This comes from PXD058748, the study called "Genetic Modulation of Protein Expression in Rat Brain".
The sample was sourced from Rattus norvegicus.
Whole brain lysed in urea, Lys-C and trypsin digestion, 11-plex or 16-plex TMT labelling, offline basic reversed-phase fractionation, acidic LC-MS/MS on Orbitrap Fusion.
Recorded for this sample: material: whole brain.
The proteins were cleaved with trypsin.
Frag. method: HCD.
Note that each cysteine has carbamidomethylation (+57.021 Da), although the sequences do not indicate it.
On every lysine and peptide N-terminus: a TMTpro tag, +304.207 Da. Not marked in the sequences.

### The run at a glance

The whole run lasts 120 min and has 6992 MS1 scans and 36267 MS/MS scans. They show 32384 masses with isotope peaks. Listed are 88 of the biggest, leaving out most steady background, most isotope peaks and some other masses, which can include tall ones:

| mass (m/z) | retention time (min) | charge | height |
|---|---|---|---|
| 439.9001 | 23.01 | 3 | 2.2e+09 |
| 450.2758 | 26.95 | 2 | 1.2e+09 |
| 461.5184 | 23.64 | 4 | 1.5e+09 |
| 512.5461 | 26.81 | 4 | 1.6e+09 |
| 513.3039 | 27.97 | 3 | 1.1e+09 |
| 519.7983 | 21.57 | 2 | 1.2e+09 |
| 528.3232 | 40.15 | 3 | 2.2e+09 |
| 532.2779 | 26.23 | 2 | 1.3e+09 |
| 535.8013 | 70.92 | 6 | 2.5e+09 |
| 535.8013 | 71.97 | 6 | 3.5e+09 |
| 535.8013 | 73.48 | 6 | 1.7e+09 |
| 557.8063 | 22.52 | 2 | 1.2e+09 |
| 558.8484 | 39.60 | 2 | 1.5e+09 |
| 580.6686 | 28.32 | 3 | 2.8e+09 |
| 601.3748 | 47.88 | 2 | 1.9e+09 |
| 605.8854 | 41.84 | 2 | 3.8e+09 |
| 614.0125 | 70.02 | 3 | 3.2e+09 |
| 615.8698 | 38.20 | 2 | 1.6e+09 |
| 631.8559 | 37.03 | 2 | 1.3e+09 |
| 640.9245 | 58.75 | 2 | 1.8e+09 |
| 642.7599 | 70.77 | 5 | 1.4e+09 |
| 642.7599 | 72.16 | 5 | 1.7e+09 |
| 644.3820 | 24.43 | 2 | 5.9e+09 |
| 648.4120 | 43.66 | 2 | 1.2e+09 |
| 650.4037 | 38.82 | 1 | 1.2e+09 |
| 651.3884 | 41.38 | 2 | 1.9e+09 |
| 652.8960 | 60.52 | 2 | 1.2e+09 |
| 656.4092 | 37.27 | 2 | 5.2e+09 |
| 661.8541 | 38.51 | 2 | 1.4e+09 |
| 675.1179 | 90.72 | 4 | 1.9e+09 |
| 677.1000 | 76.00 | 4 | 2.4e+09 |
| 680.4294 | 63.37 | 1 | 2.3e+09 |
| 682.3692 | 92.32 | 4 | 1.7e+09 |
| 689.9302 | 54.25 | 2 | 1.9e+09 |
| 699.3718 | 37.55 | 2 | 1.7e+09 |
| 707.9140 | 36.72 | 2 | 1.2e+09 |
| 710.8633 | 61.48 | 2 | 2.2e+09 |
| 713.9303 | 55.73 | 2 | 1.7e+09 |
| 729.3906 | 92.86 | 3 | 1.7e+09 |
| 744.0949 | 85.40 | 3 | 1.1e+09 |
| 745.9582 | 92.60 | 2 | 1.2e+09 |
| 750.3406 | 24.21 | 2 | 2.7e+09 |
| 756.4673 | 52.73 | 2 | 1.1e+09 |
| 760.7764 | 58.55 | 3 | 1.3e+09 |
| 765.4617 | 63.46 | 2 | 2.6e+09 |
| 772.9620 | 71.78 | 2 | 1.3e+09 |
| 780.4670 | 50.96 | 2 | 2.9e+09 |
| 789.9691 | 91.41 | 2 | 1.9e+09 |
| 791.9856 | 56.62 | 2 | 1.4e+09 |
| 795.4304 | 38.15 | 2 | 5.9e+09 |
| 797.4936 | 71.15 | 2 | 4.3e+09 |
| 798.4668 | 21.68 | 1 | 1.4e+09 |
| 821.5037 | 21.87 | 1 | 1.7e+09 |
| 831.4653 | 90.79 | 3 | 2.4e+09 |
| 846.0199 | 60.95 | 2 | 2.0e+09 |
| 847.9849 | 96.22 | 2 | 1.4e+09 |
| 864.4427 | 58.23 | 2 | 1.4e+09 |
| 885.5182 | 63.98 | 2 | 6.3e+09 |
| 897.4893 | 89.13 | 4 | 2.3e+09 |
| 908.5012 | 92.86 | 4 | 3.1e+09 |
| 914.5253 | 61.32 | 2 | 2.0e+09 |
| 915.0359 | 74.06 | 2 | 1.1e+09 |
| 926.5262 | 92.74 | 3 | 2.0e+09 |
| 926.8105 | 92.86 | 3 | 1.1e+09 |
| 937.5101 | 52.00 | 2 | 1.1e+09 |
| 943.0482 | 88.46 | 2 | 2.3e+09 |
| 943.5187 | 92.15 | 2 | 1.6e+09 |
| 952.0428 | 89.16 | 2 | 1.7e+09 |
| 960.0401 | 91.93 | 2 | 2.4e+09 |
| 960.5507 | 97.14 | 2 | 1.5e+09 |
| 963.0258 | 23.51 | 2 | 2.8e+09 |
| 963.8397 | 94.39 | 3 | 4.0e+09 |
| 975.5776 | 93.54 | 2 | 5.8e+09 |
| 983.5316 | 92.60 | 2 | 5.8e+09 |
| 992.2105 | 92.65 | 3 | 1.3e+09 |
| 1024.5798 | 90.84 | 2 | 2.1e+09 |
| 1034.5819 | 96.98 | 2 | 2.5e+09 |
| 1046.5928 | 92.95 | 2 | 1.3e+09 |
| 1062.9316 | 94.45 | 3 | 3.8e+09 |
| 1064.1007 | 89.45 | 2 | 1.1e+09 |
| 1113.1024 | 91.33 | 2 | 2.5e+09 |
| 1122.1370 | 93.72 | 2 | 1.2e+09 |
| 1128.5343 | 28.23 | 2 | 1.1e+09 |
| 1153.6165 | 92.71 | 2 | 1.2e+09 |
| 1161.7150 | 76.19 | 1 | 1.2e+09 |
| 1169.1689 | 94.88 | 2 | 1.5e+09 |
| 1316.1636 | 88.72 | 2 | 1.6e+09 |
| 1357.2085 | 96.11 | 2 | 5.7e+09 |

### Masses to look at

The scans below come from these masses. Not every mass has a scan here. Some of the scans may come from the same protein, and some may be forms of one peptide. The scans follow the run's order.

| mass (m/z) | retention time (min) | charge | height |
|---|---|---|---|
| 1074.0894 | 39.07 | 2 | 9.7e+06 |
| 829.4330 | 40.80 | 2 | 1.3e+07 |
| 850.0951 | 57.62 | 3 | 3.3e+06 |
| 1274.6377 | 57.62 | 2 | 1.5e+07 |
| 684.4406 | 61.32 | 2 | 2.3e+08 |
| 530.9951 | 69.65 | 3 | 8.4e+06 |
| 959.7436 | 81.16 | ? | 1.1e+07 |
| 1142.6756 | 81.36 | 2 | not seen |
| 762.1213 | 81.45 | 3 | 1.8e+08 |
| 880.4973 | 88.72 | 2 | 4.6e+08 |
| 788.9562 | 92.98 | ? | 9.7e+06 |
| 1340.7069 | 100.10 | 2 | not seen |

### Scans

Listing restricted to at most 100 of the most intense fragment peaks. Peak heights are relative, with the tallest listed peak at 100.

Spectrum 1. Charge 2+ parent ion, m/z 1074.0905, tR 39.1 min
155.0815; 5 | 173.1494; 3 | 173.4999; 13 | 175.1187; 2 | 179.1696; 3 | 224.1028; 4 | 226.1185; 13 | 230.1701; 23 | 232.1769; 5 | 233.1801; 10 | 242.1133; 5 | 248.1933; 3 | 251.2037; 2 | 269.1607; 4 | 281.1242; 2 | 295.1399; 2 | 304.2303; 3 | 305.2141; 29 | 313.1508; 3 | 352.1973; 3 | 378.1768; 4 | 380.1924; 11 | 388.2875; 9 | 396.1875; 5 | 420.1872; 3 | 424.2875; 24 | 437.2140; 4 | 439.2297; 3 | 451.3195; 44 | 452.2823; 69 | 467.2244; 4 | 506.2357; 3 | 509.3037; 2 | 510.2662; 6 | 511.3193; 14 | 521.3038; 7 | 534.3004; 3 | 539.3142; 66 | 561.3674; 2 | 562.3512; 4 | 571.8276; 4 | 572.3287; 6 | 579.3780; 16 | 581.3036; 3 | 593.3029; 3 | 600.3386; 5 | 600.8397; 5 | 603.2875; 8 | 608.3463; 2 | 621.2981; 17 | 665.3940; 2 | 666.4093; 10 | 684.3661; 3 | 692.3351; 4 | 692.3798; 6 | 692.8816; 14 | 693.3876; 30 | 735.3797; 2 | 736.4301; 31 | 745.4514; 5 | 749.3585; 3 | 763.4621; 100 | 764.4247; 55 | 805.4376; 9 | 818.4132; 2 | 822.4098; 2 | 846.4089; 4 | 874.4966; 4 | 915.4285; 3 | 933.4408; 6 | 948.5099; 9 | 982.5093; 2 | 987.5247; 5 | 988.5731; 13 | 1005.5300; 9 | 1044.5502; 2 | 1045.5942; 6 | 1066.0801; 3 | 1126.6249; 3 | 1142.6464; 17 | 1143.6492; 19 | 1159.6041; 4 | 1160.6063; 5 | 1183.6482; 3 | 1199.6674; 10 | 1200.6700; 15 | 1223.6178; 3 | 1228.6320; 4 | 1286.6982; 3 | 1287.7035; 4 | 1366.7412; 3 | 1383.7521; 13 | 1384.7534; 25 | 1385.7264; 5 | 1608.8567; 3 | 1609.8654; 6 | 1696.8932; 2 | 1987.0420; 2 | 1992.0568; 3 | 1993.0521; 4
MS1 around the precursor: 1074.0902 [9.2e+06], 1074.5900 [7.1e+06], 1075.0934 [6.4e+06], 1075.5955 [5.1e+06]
Leading candidate: FSPGAPSGPGPQPSQK (confidence 99%)
Ion assignments: y1 451.3195; y2 579.3780; y3 666.4093; y4 763.4621; y6 988.5731; y7 1045.5942; y8 1142.6464; y8++ 571.8276; y9 1199.6674; y9++ 600.3386; y10 1286.6982; y11 1383.7521; y11++ 692.3798; y14 1608.8567; b1 452.2823; b2 539.3142; b4 693.3876; b5 764.4247; b7 948.5099; b8 1005.5300; b10 1159.6041; y2-H2O 561.3674; y2-NH3 562.3512; y4-H2O 745.4514; y5-NH3 874.4966; b2-H2O 521.3038; b8-H2O 987.5247; a1 424.2875; a2 511.3193; a4 665.3940; a5 736.4301; internal-PG 155.0815; internal-SPG-H2O 224.1028; internal-PQ 226.1185; internal-SPG 242.1133; internal-QPS-H2O 295.1399; internal-QPS 313.1508; internal-PGPQ 380.1924; internal-PSGPG 396.1875; internal-PGAPSG 467.2244; cleaved tag 305.2141; y9++ isotope 600.8397; y8 isotope 1143.6492; b10 isotope 1160.6063; y10 isotope 1287.7035

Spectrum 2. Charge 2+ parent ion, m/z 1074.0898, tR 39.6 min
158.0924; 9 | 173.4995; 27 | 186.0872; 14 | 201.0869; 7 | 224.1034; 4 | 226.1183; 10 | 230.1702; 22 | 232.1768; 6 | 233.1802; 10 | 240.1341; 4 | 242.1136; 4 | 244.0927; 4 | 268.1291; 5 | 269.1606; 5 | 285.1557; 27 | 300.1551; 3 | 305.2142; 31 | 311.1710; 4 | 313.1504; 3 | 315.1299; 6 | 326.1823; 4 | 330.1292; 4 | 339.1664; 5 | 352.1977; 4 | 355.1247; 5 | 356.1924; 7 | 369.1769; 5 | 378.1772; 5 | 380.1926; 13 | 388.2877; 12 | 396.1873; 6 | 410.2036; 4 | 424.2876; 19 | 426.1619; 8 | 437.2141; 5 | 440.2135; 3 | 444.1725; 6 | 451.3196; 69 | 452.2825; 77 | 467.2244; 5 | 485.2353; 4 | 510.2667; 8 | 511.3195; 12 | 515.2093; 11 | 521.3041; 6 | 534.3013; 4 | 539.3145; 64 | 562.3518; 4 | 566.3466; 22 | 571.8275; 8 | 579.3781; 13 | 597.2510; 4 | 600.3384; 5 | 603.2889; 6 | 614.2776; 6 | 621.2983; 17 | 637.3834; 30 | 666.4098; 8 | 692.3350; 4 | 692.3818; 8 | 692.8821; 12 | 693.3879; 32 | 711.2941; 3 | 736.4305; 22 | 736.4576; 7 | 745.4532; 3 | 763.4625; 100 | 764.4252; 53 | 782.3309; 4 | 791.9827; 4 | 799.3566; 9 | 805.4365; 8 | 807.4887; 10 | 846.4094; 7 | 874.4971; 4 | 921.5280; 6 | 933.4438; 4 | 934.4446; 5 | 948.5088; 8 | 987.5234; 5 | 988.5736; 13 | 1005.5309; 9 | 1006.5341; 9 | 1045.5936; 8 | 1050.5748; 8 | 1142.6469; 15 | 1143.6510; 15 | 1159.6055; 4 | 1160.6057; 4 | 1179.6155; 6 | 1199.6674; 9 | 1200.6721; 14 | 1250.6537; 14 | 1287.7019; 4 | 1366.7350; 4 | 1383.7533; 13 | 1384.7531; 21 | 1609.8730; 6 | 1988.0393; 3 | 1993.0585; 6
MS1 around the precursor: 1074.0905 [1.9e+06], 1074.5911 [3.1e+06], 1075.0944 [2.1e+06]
The same precursor as scan 1 and at about the same time. Shared peaks include that scan's y6, y7, y8, y8++, y9, y9++, y11 and y11++.
Leading candidate: FSPGAPSGPGPQPSQK (confidence 99%)
Ion assignments: y1 451.3196; y2 579.3781; y3 666.4098; y4 763.4625; y6 988.5736; y7 1045.5936; y8 1142.6469; y8++ 571.8275; y9 1199.6674; y9++ 600.3384; y11 1383.7533; y11++ 692.3818; b1 452.2825; b2 539.3145; b4 693.3879; b5 764.4252; b7 948.5088; b8 1005.5309; b10 1159.6055; y2-NH3 562.3518; y4-H2O 745.4532; y5-NH3 874.4971; y11-NH3 1366.7350; b2-H2O 521.3041; b8-H2O 987.5234; a1 424.2876; a2 511.3195; a5 736.4305; internal-SPG-H2O 224.1034; internal-PQ 226.1183; internal-SPG 242.1136; internal-QPS 313.1504; internal-PSGP 339.1664; internal-PGPQ 380.1926; internal-PSGPG 396.1873; internal-PQPS 410.2036; internal-PGAPSG 467.2244; cleaved tag 305.2142; y11++ isotope 692.8821; b8 isotope 1006.5341; y8 isotope 1143.6510; b10 isotope 1160.6057; y11 isotope 1384.7531

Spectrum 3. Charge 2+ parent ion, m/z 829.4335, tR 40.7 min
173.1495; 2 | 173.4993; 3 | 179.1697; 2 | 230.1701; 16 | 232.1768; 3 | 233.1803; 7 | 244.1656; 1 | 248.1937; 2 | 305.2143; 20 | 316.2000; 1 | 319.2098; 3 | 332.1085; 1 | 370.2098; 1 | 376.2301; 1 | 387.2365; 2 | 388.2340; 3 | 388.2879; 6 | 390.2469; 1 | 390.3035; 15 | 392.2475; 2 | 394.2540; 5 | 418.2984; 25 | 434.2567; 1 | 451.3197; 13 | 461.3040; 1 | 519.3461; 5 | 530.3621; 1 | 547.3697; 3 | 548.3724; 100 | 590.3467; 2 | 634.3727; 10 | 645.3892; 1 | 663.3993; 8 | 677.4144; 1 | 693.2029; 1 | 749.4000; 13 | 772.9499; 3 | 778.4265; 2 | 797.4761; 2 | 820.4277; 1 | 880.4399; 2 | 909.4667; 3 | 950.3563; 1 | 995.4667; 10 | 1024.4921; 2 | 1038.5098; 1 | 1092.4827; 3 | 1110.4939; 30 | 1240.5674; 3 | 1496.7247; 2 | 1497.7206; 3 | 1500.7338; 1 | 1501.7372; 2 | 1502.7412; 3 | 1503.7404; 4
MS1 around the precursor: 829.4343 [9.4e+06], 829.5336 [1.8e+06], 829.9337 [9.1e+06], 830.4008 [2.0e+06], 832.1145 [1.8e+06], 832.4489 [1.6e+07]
Leading candidate: ITDDMDDPK (confidence 99%)
Ion assignments: y1 451.3197; y2 548.3724; y3 663.3993; y4 778.4265; y5 909.4667; y6 1024.4921; y8 1240.5674; b1 418.2984; b2 519.3461; b3 634.3727; b4 749.4000; b5 880.4399; b6 995.4667; b7 1110.4939; y2-H2O 530.3621; y3-H2O 645.3892; b7-H2O 1092.4827; a1 390.3035; prec-H2O++ 820.4277; internal-TDD 332.1085; cleaved tag 305.2143

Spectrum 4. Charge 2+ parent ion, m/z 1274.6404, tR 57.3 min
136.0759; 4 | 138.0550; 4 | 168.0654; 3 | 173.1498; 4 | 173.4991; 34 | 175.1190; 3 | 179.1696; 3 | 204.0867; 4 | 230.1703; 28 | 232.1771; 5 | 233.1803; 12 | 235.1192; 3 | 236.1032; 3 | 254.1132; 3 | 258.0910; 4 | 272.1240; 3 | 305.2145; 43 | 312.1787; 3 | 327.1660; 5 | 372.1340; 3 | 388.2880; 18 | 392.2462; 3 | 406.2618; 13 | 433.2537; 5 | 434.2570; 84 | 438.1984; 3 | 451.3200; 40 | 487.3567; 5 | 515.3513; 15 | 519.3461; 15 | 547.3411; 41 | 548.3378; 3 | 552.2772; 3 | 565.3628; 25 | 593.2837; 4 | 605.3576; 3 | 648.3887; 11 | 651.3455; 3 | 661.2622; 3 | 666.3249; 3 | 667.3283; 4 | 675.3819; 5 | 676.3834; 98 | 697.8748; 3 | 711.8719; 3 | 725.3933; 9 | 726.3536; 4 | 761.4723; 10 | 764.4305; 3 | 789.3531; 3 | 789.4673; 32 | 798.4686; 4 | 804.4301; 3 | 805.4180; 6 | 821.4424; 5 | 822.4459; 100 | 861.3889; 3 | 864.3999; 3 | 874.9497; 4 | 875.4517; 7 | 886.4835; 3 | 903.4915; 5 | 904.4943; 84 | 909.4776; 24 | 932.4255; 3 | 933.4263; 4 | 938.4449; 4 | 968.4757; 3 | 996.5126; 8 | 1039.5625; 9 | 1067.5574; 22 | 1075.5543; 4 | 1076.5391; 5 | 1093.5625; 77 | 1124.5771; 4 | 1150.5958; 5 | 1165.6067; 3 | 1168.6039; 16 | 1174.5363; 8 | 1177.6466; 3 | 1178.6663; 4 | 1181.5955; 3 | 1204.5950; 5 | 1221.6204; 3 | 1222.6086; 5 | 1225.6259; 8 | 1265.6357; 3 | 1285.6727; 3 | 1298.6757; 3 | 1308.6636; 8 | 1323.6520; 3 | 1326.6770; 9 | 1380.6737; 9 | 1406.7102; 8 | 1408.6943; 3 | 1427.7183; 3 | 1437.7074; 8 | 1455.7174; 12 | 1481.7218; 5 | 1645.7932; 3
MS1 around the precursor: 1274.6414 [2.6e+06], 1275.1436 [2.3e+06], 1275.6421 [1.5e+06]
Leading candidate: EIEIDYTGTEPSSPCNK (confidence 99%)
Ion assignments: y1 451.3200; y2 565.3628; y3 725.3933; y4 822.4459; y5 909.4776; y6 996.5126; y7 1093.5625; y8 1222.6086; y9 1323.6520; y10 1380.6737; y11 1481.7218; b1 434.2570; b2 547.3411; b3 676.3834; b4 789.4673; b5 904.4943; b6 1067.5574; b7 1168.6039; b8 1225.6259; b9 1326.6770; b10 1455.7174; y2-NH3 548.3378; y4-H2O 804.4301; y4-NH3 805.4180; y7-H2O 1075.5543; y7-NH3 1076.5391; y8-H2O 1204.5950; b5-H2O 886.4835; b7-H2O 1150.5958; b9-H2O 1308.6636; b10-H2O 1437.7074; a1 406.2618; a2 519.3461; a3 648.3887; a4 761.4723; a6 1039.5625; a9 1298.6757; a10 1427.7183; prec-H2O++ 1265.6357; internal-PSS-H2O 254.1132; internal-PC 258.0910; internal-PSS 272.1240; internal-PCN 372.1340; immonium Y 136.0759; cleaved tag 305.2145

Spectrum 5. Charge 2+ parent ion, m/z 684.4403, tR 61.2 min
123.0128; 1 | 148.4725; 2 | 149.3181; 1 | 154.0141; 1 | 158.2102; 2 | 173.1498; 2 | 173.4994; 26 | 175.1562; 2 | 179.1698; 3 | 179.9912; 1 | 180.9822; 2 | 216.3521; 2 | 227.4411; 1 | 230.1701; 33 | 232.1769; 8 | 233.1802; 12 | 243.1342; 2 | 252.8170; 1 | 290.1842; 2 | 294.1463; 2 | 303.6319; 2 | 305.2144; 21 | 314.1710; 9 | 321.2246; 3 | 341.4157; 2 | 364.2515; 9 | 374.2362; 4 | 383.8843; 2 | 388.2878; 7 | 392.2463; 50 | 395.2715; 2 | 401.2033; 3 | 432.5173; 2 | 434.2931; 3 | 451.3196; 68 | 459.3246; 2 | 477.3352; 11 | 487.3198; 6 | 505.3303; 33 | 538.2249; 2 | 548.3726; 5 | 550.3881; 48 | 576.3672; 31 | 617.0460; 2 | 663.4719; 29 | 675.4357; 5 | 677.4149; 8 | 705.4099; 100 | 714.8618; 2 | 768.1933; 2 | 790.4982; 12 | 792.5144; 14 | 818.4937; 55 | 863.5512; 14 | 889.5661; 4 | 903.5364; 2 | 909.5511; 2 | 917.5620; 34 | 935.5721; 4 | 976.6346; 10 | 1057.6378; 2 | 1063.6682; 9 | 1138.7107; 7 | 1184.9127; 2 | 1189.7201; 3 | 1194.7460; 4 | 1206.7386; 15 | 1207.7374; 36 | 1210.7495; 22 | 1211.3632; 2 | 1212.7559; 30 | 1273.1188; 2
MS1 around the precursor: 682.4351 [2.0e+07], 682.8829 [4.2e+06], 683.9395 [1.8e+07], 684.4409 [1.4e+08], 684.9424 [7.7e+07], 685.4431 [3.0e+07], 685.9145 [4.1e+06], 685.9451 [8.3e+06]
Leading candidate: SLAEIVK (confidence 99%)
Ion assignments: y1 451.3196; y2 550.3881; y3 663.4719; y4 792.5144; y5 863.5512; y6 976.6346; b1 392.2463; b2 505.3303; b3 576.3672; b4 705.4099; b5 818.4937; b6 917.5620; y1-NH3 434.2931; b2-H2O 487.3198; a1 364.2515; a2 477.3352; a3 548.3726; a4 677.4149; a5 790.4982; a6 889.5661; prec-H2O++ 675.4357; internal-EI 243.1342; internal-LAE 314.1710; cleaved tag 305.2144

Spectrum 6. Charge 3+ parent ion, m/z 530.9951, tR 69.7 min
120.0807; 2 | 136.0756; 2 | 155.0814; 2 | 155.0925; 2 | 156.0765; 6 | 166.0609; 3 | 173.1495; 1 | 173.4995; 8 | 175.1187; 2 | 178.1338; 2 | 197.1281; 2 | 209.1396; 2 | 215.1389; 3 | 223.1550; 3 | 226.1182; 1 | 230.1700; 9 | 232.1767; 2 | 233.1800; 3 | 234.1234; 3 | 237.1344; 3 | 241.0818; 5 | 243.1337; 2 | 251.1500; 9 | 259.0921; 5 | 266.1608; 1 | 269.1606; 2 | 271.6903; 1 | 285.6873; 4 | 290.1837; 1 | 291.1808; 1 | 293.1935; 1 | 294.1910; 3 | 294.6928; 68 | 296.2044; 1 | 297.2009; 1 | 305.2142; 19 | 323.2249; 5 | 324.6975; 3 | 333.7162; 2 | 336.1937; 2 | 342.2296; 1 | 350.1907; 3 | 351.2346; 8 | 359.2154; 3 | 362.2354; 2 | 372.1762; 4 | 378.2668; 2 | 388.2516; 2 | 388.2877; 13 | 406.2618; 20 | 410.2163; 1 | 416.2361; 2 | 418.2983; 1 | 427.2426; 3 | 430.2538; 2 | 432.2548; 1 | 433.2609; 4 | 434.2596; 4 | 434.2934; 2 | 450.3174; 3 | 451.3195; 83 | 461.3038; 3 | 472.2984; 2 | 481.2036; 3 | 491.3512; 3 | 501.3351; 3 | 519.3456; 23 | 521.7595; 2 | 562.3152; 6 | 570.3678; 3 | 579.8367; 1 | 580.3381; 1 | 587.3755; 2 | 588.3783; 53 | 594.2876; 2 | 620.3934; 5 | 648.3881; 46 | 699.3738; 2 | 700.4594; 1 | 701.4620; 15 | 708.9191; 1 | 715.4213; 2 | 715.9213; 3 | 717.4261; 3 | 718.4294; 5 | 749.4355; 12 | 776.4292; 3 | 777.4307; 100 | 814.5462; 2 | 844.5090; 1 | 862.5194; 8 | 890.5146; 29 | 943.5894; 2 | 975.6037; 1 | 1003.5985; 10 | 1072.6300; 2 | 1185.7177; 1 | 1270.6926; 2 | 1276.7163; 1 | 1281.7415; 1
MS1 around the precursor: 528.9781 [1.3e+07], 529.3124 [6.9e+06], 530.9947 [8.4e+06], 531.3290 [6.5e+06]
Leading candidate: TLEEILHK (confidence 99%)
Ion assignments: y1 451.3195; y2 588.3783; y2++ 294.6928; y3 701.4620; y3++ 351.2346; y4 814.5462; y5 943.5894; y5++ 472.2984; y6 1072.6300; y7 1185.7177; b1 406.2618; b2 519.3456; b3 648.3881; b4 777.4307; b5 890.5146; b6 1003.5985; y1-NH3 434.2934; y2-H2O 570.3678; b2-H2O 501.3351; a1 378.2668; a2 491.3512; a3 620.3934; a4 749.4355; a5 862.5194; a6 975.6037; internal-LE-CO 215.1389; internal-LH-CO 223.1550; internal-EE-H2O 241.0818; internal-LE 243.1337; internal-LH 251.1500; internal-EE 259.0921; internal-LEE 372.1762; cleaved tag 305.2142

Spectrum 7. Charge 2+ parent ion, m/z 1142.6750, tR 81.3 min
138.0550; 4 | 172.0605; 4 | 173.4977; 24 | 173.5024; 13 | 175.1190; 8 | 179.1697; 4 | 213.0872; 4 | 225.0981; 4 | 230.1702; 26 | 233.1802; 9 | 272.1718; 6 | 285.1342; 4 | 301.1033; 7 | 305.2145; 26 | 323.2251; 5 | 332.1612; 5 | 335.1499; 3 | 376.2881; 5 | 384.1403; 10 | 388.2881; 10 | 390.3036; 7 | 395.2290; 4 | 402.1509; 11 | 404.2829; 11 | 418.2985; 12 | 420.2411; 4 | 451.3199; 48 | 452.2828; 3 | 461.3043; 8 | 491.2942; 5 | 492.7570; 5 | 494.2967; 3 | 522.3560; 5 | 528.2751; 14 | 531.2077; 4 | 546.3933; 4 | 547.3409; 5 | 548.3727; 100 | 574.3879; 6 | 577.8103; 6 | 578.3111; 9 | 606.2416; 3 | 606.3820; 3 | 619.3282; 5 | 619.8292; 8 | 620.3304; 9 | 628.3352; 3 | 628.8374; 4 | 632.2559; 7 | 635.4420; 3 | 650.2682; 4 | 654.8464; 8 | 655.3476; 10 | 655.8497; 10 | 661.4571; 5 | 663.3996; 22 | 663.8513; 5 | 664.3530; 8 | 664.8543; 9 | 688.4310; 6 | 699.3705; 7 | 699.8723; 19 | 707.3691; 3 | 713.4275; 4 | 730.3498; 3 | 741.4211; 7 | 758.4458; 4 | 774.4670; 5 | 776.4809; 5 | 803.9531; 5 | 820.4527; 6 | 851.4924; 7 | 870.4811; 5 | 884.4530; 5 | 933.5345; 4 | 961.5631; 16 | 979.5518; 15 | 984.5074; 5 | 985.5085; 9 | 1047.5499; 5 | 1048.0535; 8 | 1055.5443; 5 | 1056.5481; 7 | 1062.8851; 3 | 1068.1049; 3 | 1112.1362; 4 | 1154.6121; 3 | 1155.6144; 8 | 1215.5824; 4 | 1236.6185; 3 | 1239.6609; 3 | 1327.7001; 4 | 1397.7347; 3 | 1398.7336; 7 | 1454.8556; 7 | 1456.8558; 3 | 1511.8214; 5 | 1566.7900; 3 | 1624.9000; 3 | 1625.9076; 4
Leading candidate: IEGHQDAVTAALLIPK (confidence 99%)
Ion assignments: y1 451.3199; y2 548.3727; y3 661.4571; b1 418.2985; b2 547.3409; b4 741.4211; b6 984.5074; b7 1055.5443; b8 1154.6121; b8++ 577.8103; b9++ 628.3352; b10++ 663.8513; b11 1397.7347; b11++ 699.3705; b9-H2O++ 619.3282; b10-H2O++ 654.8464; a1 390.3036; a4 713.4275; cleaved tag 305.2145; b8++ isotope 578.3111; b9++ isotope 628.8374; b10-H2O++ isotope 655.3476; b10-H2O++ 2nd isotope 655.8497

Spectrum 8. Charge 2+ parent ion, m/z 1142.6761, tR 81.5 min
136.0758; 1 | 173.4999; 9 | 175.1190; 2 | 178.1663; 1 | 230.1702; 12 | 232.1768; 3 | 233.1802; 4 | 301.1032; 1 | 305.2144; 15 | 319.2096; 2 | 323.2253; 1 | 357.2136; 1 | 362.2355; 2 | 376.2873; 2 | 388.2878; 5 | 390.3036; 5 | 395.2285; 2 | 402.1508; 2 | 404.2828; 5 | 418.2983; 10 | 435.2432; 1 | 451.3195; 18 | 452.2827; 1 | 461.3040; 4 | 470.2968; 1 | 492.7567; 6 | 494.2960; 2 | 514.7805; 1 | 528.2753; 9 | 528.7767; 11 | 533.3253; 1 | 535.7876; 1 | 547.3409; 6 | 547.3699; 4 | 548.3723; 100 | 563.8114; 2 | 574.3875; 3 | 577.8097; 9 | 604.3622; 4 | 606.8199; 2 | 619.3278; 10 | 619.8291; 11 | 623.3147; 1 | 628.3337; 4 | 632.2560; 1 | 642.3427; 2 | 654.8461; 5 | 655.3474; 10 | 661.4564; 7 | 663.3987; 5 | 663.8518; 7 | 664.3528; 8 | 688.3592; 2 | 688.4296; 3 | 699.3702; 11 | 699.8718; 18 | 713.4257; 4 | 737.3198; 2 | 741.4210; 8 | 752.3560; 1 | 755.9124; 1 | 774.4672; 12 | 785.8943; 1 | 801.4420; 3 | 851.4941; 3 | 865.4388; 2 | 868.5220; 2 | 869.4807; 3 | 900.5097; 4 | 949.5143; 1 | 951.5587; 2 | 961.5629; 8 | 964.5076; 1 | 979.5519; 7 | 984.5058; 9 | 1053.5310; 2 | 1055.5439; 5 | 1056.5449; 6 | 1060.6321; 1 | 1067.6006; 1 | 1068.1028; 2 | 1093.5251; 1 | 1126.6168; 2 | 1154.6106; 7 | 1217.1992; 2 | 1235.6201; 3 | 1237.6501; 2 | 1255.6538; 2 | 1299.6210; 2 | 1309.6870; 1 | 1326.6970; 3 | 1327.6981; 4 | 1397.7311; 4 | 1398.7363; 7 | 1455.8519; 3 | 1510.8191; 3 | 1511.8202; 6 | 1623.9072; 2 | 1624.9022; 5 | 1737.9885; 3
Same precursor as scan 7 and at about the same time. The peaks in common include scan 7's b8++, b9++, b10++, b11, b11++, y1, y2 and y3.
Leading candidate: IEGHQDAVTAALLIPK (confidence 99%)
Ion assignments: y1 451.3195; y2 548.3723; y3 661.4564; b1 418.2983; b2 547.3409; b3 604.3622; b4 741.4210; b5 869.4807; b6 984.5058; b7 1055.5439; b8 1154.6106; b8++ 577.8097; b9 1255.6538; b9++ 628.3337; b10 1326.6970; b10++ 663.8518; b11 1397.7311; b11++ 699.3702; b12 1510.8191; b12++ 755.9124; b13 1623.9072; b9-H2O 1237.6501; b9-H2O++ 619.3278; b10-H2O++ 654.8461; a1 390.3036; a4 713.4257; a8 1126.6168; internal-TAAL 357.2136; cleaved tag 305.2144; b9-H2O++ isotope 619.8291; b10++ isotope 664.3528; b11++ isotope 699.8718; b7 isotope 1056.5449; b10 isotope 1327.6981

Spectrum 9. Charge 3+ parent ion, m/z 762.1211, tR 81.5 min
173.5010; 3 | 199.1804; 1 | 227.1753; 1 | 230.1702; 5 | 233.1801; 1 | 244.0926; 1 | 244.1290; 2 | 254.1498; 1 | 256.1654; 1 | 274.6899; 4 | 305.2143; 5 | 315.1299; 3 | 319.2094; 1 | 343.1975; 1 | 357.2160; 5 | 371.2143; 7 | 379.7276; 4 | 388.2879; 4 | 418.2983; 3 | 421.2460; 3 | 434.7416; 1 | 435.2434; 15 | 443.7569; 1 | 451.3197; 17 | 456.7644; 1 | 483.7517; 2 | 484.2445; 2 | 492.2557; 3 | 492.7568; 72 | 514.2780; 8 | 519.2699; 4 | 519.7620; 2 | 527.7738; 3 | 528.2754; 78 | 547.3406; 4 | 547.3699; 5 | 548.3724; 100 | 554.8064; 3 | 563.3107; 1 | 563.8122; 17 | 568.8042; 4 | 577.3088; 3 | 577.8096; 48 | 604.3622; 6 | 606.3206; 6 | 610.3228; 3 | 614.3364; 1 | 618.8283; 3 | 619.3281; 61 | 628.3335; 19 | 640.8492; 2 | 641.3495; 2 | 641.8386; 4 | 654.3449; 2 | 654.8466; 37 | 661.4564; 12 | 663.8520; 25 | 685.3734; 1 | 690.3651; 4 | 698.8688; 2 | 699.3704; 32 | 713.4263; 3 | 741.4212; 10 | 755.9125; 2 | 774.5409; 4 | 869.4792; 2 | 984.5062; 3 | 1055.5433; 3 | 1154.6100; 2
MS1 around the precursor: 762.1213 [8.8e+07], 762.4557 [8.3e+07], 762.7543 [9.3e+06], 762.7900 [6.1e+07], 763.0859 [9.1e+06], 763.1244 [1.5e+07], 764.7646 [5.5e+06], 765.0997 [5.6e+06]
Same neutral mass as scan 8, in a different charge state and at about the same time. The peaks in common include that scan's b8++, b9++, b10++, b11++, b12++, y1, y2 and y3.
Leading candidate: IEGHQDAVTAALLIPK (confidence 99%)
Ion assignments: y1 451.3197; y2 548.3724; y2++ 274.6899; y3 661.4564; y4 774.5409; b1 418.2983; b2 547.3406; b3 604.3622; b4 741.4212; b4++ 371.2143; b5 869.4792; b5++ 435.2434; b6 984.5062; b6++ 492.7568; b7 1055.5433; b7++ 528.2754; b8 1154.6100; b8++ 577.8096; b9++ 628.3335; b10++ 663.8520; b11++ 699.3704; b12++ 755.9125; b6-H2O++ 483.7517; b6-NH3++ 484.2445; b7-H2O++ 519.2699; b7-NH3++ 519.7620; b8-H2O++ 568.8042; b9-H2O++ 619.3281; b10-H2O++ 654.8466; b11-H2O++ 690.3651; a4 713.4263; internal-LL-CO 199.1804; internal-LL 227.1753; internal-QD 244.0926; internal-TAA 244.1290; internal-AAL 256.1654; internal-QDA 315.1299; internal-AVTA 343.1975; internal-TAAL 357.2160; cleaved tag 305.2143

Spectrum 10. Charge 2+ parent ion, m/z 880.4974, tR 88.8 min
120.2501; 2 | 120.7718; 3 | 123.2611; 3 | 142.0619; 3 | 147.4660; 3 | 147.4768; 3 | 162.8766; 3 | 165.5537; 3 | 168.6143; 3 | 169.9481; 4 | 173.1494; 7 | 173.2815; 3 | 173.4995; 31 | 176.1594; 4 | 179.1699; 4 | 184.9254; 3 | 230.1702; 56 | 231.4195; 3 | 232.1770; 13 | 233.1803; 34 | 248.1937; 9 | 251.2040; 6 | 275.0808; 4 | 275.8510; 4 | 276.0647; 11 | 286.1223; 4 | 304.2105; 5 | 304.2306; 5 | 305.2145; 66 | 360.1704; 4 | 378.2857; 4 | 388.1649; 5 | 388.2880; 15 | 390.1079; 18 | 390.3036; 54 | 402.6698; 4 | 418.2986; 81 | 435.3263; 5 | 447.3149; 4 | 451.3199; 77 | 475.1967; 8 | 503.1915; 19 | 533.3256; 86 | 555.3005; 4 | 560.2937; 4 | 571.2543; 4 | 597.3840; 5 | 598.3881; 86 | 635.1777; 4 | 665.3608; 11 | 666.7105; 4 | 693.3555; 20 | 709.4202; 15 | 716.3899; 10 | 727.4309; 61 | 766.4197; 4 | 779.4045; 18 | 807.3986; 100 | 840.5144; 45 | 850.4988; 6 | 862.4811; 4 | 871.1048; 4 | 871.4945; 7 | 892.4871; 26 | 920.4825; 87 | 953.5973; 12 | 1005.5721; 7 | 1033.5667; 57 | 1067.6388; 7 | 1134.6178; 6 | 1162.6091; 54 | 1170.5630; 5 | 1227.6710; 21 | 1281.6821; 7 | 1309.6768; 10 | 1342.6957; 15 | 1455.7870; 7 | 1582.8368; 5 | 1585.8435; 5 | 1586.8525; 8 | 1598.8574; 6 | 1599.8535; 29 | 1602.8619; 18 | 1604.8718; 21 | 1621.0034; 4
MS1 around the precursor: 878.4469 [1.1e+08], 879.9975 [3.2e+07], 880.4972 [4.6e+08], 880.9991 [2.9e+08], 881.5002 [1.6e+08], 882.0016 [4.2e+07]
Leading candidate: IDCNLLEFK (confidence 99%)
Ion assignments: y1 451.3199; y2 598.3881; y3 727.4309; y4 840.5144; y5 953.5973; y6 1067.6388; y7 1227.6710; y8 1342.6957; b1 418.2986; b2 533.3256; b3 693.3555; b4 807.3986; b5 920.4825; b6 1033.5667; b7 1162.6091; b8 1309.6768; y3-H2O 709.4202; a1 390.3036; a3 665.3608; a4 779.4045; a5 892.4871; a6 1005.5721; a7 1134.6178; a8 1281.6821; prec-H2O++ 871.4945; internal-CN 275.0808; internal-DC 276.0647; internal-CNL 388.1649; internal-DCN 390.1079; internal-DCNL 503.1915; cleaved tag 305.2145

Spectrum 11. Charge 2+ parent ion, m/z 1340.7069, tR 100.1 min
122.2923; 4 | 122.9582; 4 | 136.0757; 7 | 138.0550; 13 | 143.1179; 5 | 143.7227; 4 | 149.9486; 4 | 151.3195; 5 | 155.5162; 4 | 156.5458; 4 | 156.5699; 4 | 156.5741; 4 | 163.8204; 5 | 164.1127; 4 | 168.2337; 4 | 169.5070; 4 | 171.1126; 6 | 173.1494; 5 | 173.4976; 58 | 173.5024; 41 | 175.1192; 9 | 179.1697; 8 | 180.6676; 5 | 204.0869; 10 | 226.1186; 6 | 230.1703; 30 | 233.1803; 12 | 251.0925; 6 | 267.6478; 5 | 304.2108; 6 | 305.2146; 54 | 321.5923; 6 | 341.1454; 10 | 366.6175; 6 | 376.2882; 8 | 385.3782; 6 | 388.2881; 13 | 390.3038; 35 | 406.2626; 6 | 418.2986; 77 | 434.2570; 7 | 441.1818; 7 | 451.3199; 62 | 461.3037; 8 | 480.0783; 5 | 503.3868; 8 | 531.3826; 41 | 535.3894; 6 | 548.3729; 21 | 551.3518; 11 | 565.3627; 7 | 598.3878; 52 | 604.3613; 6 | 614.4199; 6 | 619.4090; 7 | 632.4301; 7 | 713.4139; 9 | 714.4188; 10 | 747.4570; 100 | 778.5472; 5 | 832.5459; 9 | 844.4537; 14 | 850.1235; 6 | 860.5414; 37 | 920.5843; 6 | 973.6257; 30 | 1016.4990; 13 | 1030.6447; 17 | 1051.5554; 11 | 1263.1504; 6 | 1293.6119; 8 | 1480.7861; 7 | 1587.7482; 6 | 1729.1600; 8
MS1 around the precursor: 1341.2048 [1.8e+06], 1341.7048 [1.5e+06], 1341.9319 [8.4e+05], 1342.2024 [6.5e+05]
Leading candidate: LLTDILGIEDYNGDMDFK (confidence 99%)
Ion assignments: y1 451.3199; y2 598.3878; y3 713.4139; y4 844.4537; y6 1016.4990; y8 1293.6119; b1 418.2986; b2 531.3826; b3 632.4301; b4 747.4570; b5 860.5414; b6 973.6257; b7 1030.6447; b3-H2O 614.4199; a1 390.3038; a2 503.3868; a5 832.5459; internal-LG-CO 143.1179; internal-LG 171.1126; immonium Y 136.0757; cleaved tag 305.2146

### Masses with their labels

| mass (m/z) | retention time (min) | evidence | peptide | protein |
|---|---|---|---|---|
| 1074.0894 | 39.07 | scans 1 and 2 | FSPGAPSGPGPQPSQK | Zyx |
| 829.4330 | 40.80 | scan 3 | ITDDMDDPK | Impact |
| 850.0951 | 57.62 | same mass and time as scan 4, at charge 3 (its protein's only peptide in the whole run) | EIEIDYTGTEPSSPCNK | Tmem30a (rests on one peptide) |
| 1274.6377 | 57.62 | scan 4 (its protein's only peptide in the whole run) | EIEIDYTGTEPSSPCNK | Tmem30a (rests on one peptide) |
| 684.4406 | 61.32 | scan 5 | SLAEIVK | Atp6v1c1 |
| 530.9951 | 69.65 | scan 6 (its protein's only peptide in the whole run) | TLEEILHK | Carmil3 (rests on one peptide) |
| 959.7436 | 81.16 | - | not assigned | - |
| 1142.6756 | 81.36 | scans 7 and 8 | IEGHQDAVTAALLIPK | Wdfy1 |
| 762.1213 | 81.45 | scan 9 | IEGHQDAVTAALLIPK | Wdfy1 |
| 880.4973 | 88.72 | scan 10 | IDCNLLEFK | Atp6v1c1 |
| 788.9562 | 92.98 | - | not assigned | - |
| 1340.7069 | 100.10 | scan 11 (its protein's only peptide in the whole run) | LLTDILGIEDYNGDMDFK | Pnpt1 (rests on one peptide) |

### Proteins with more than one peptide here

- Scans 5 and 10: 2 peptides of V-type proton ATPase subunit C 1 (Atp6v1c1, Q5FVI6). These scans cover residues 165-171 and 374-382 of its 382 residues.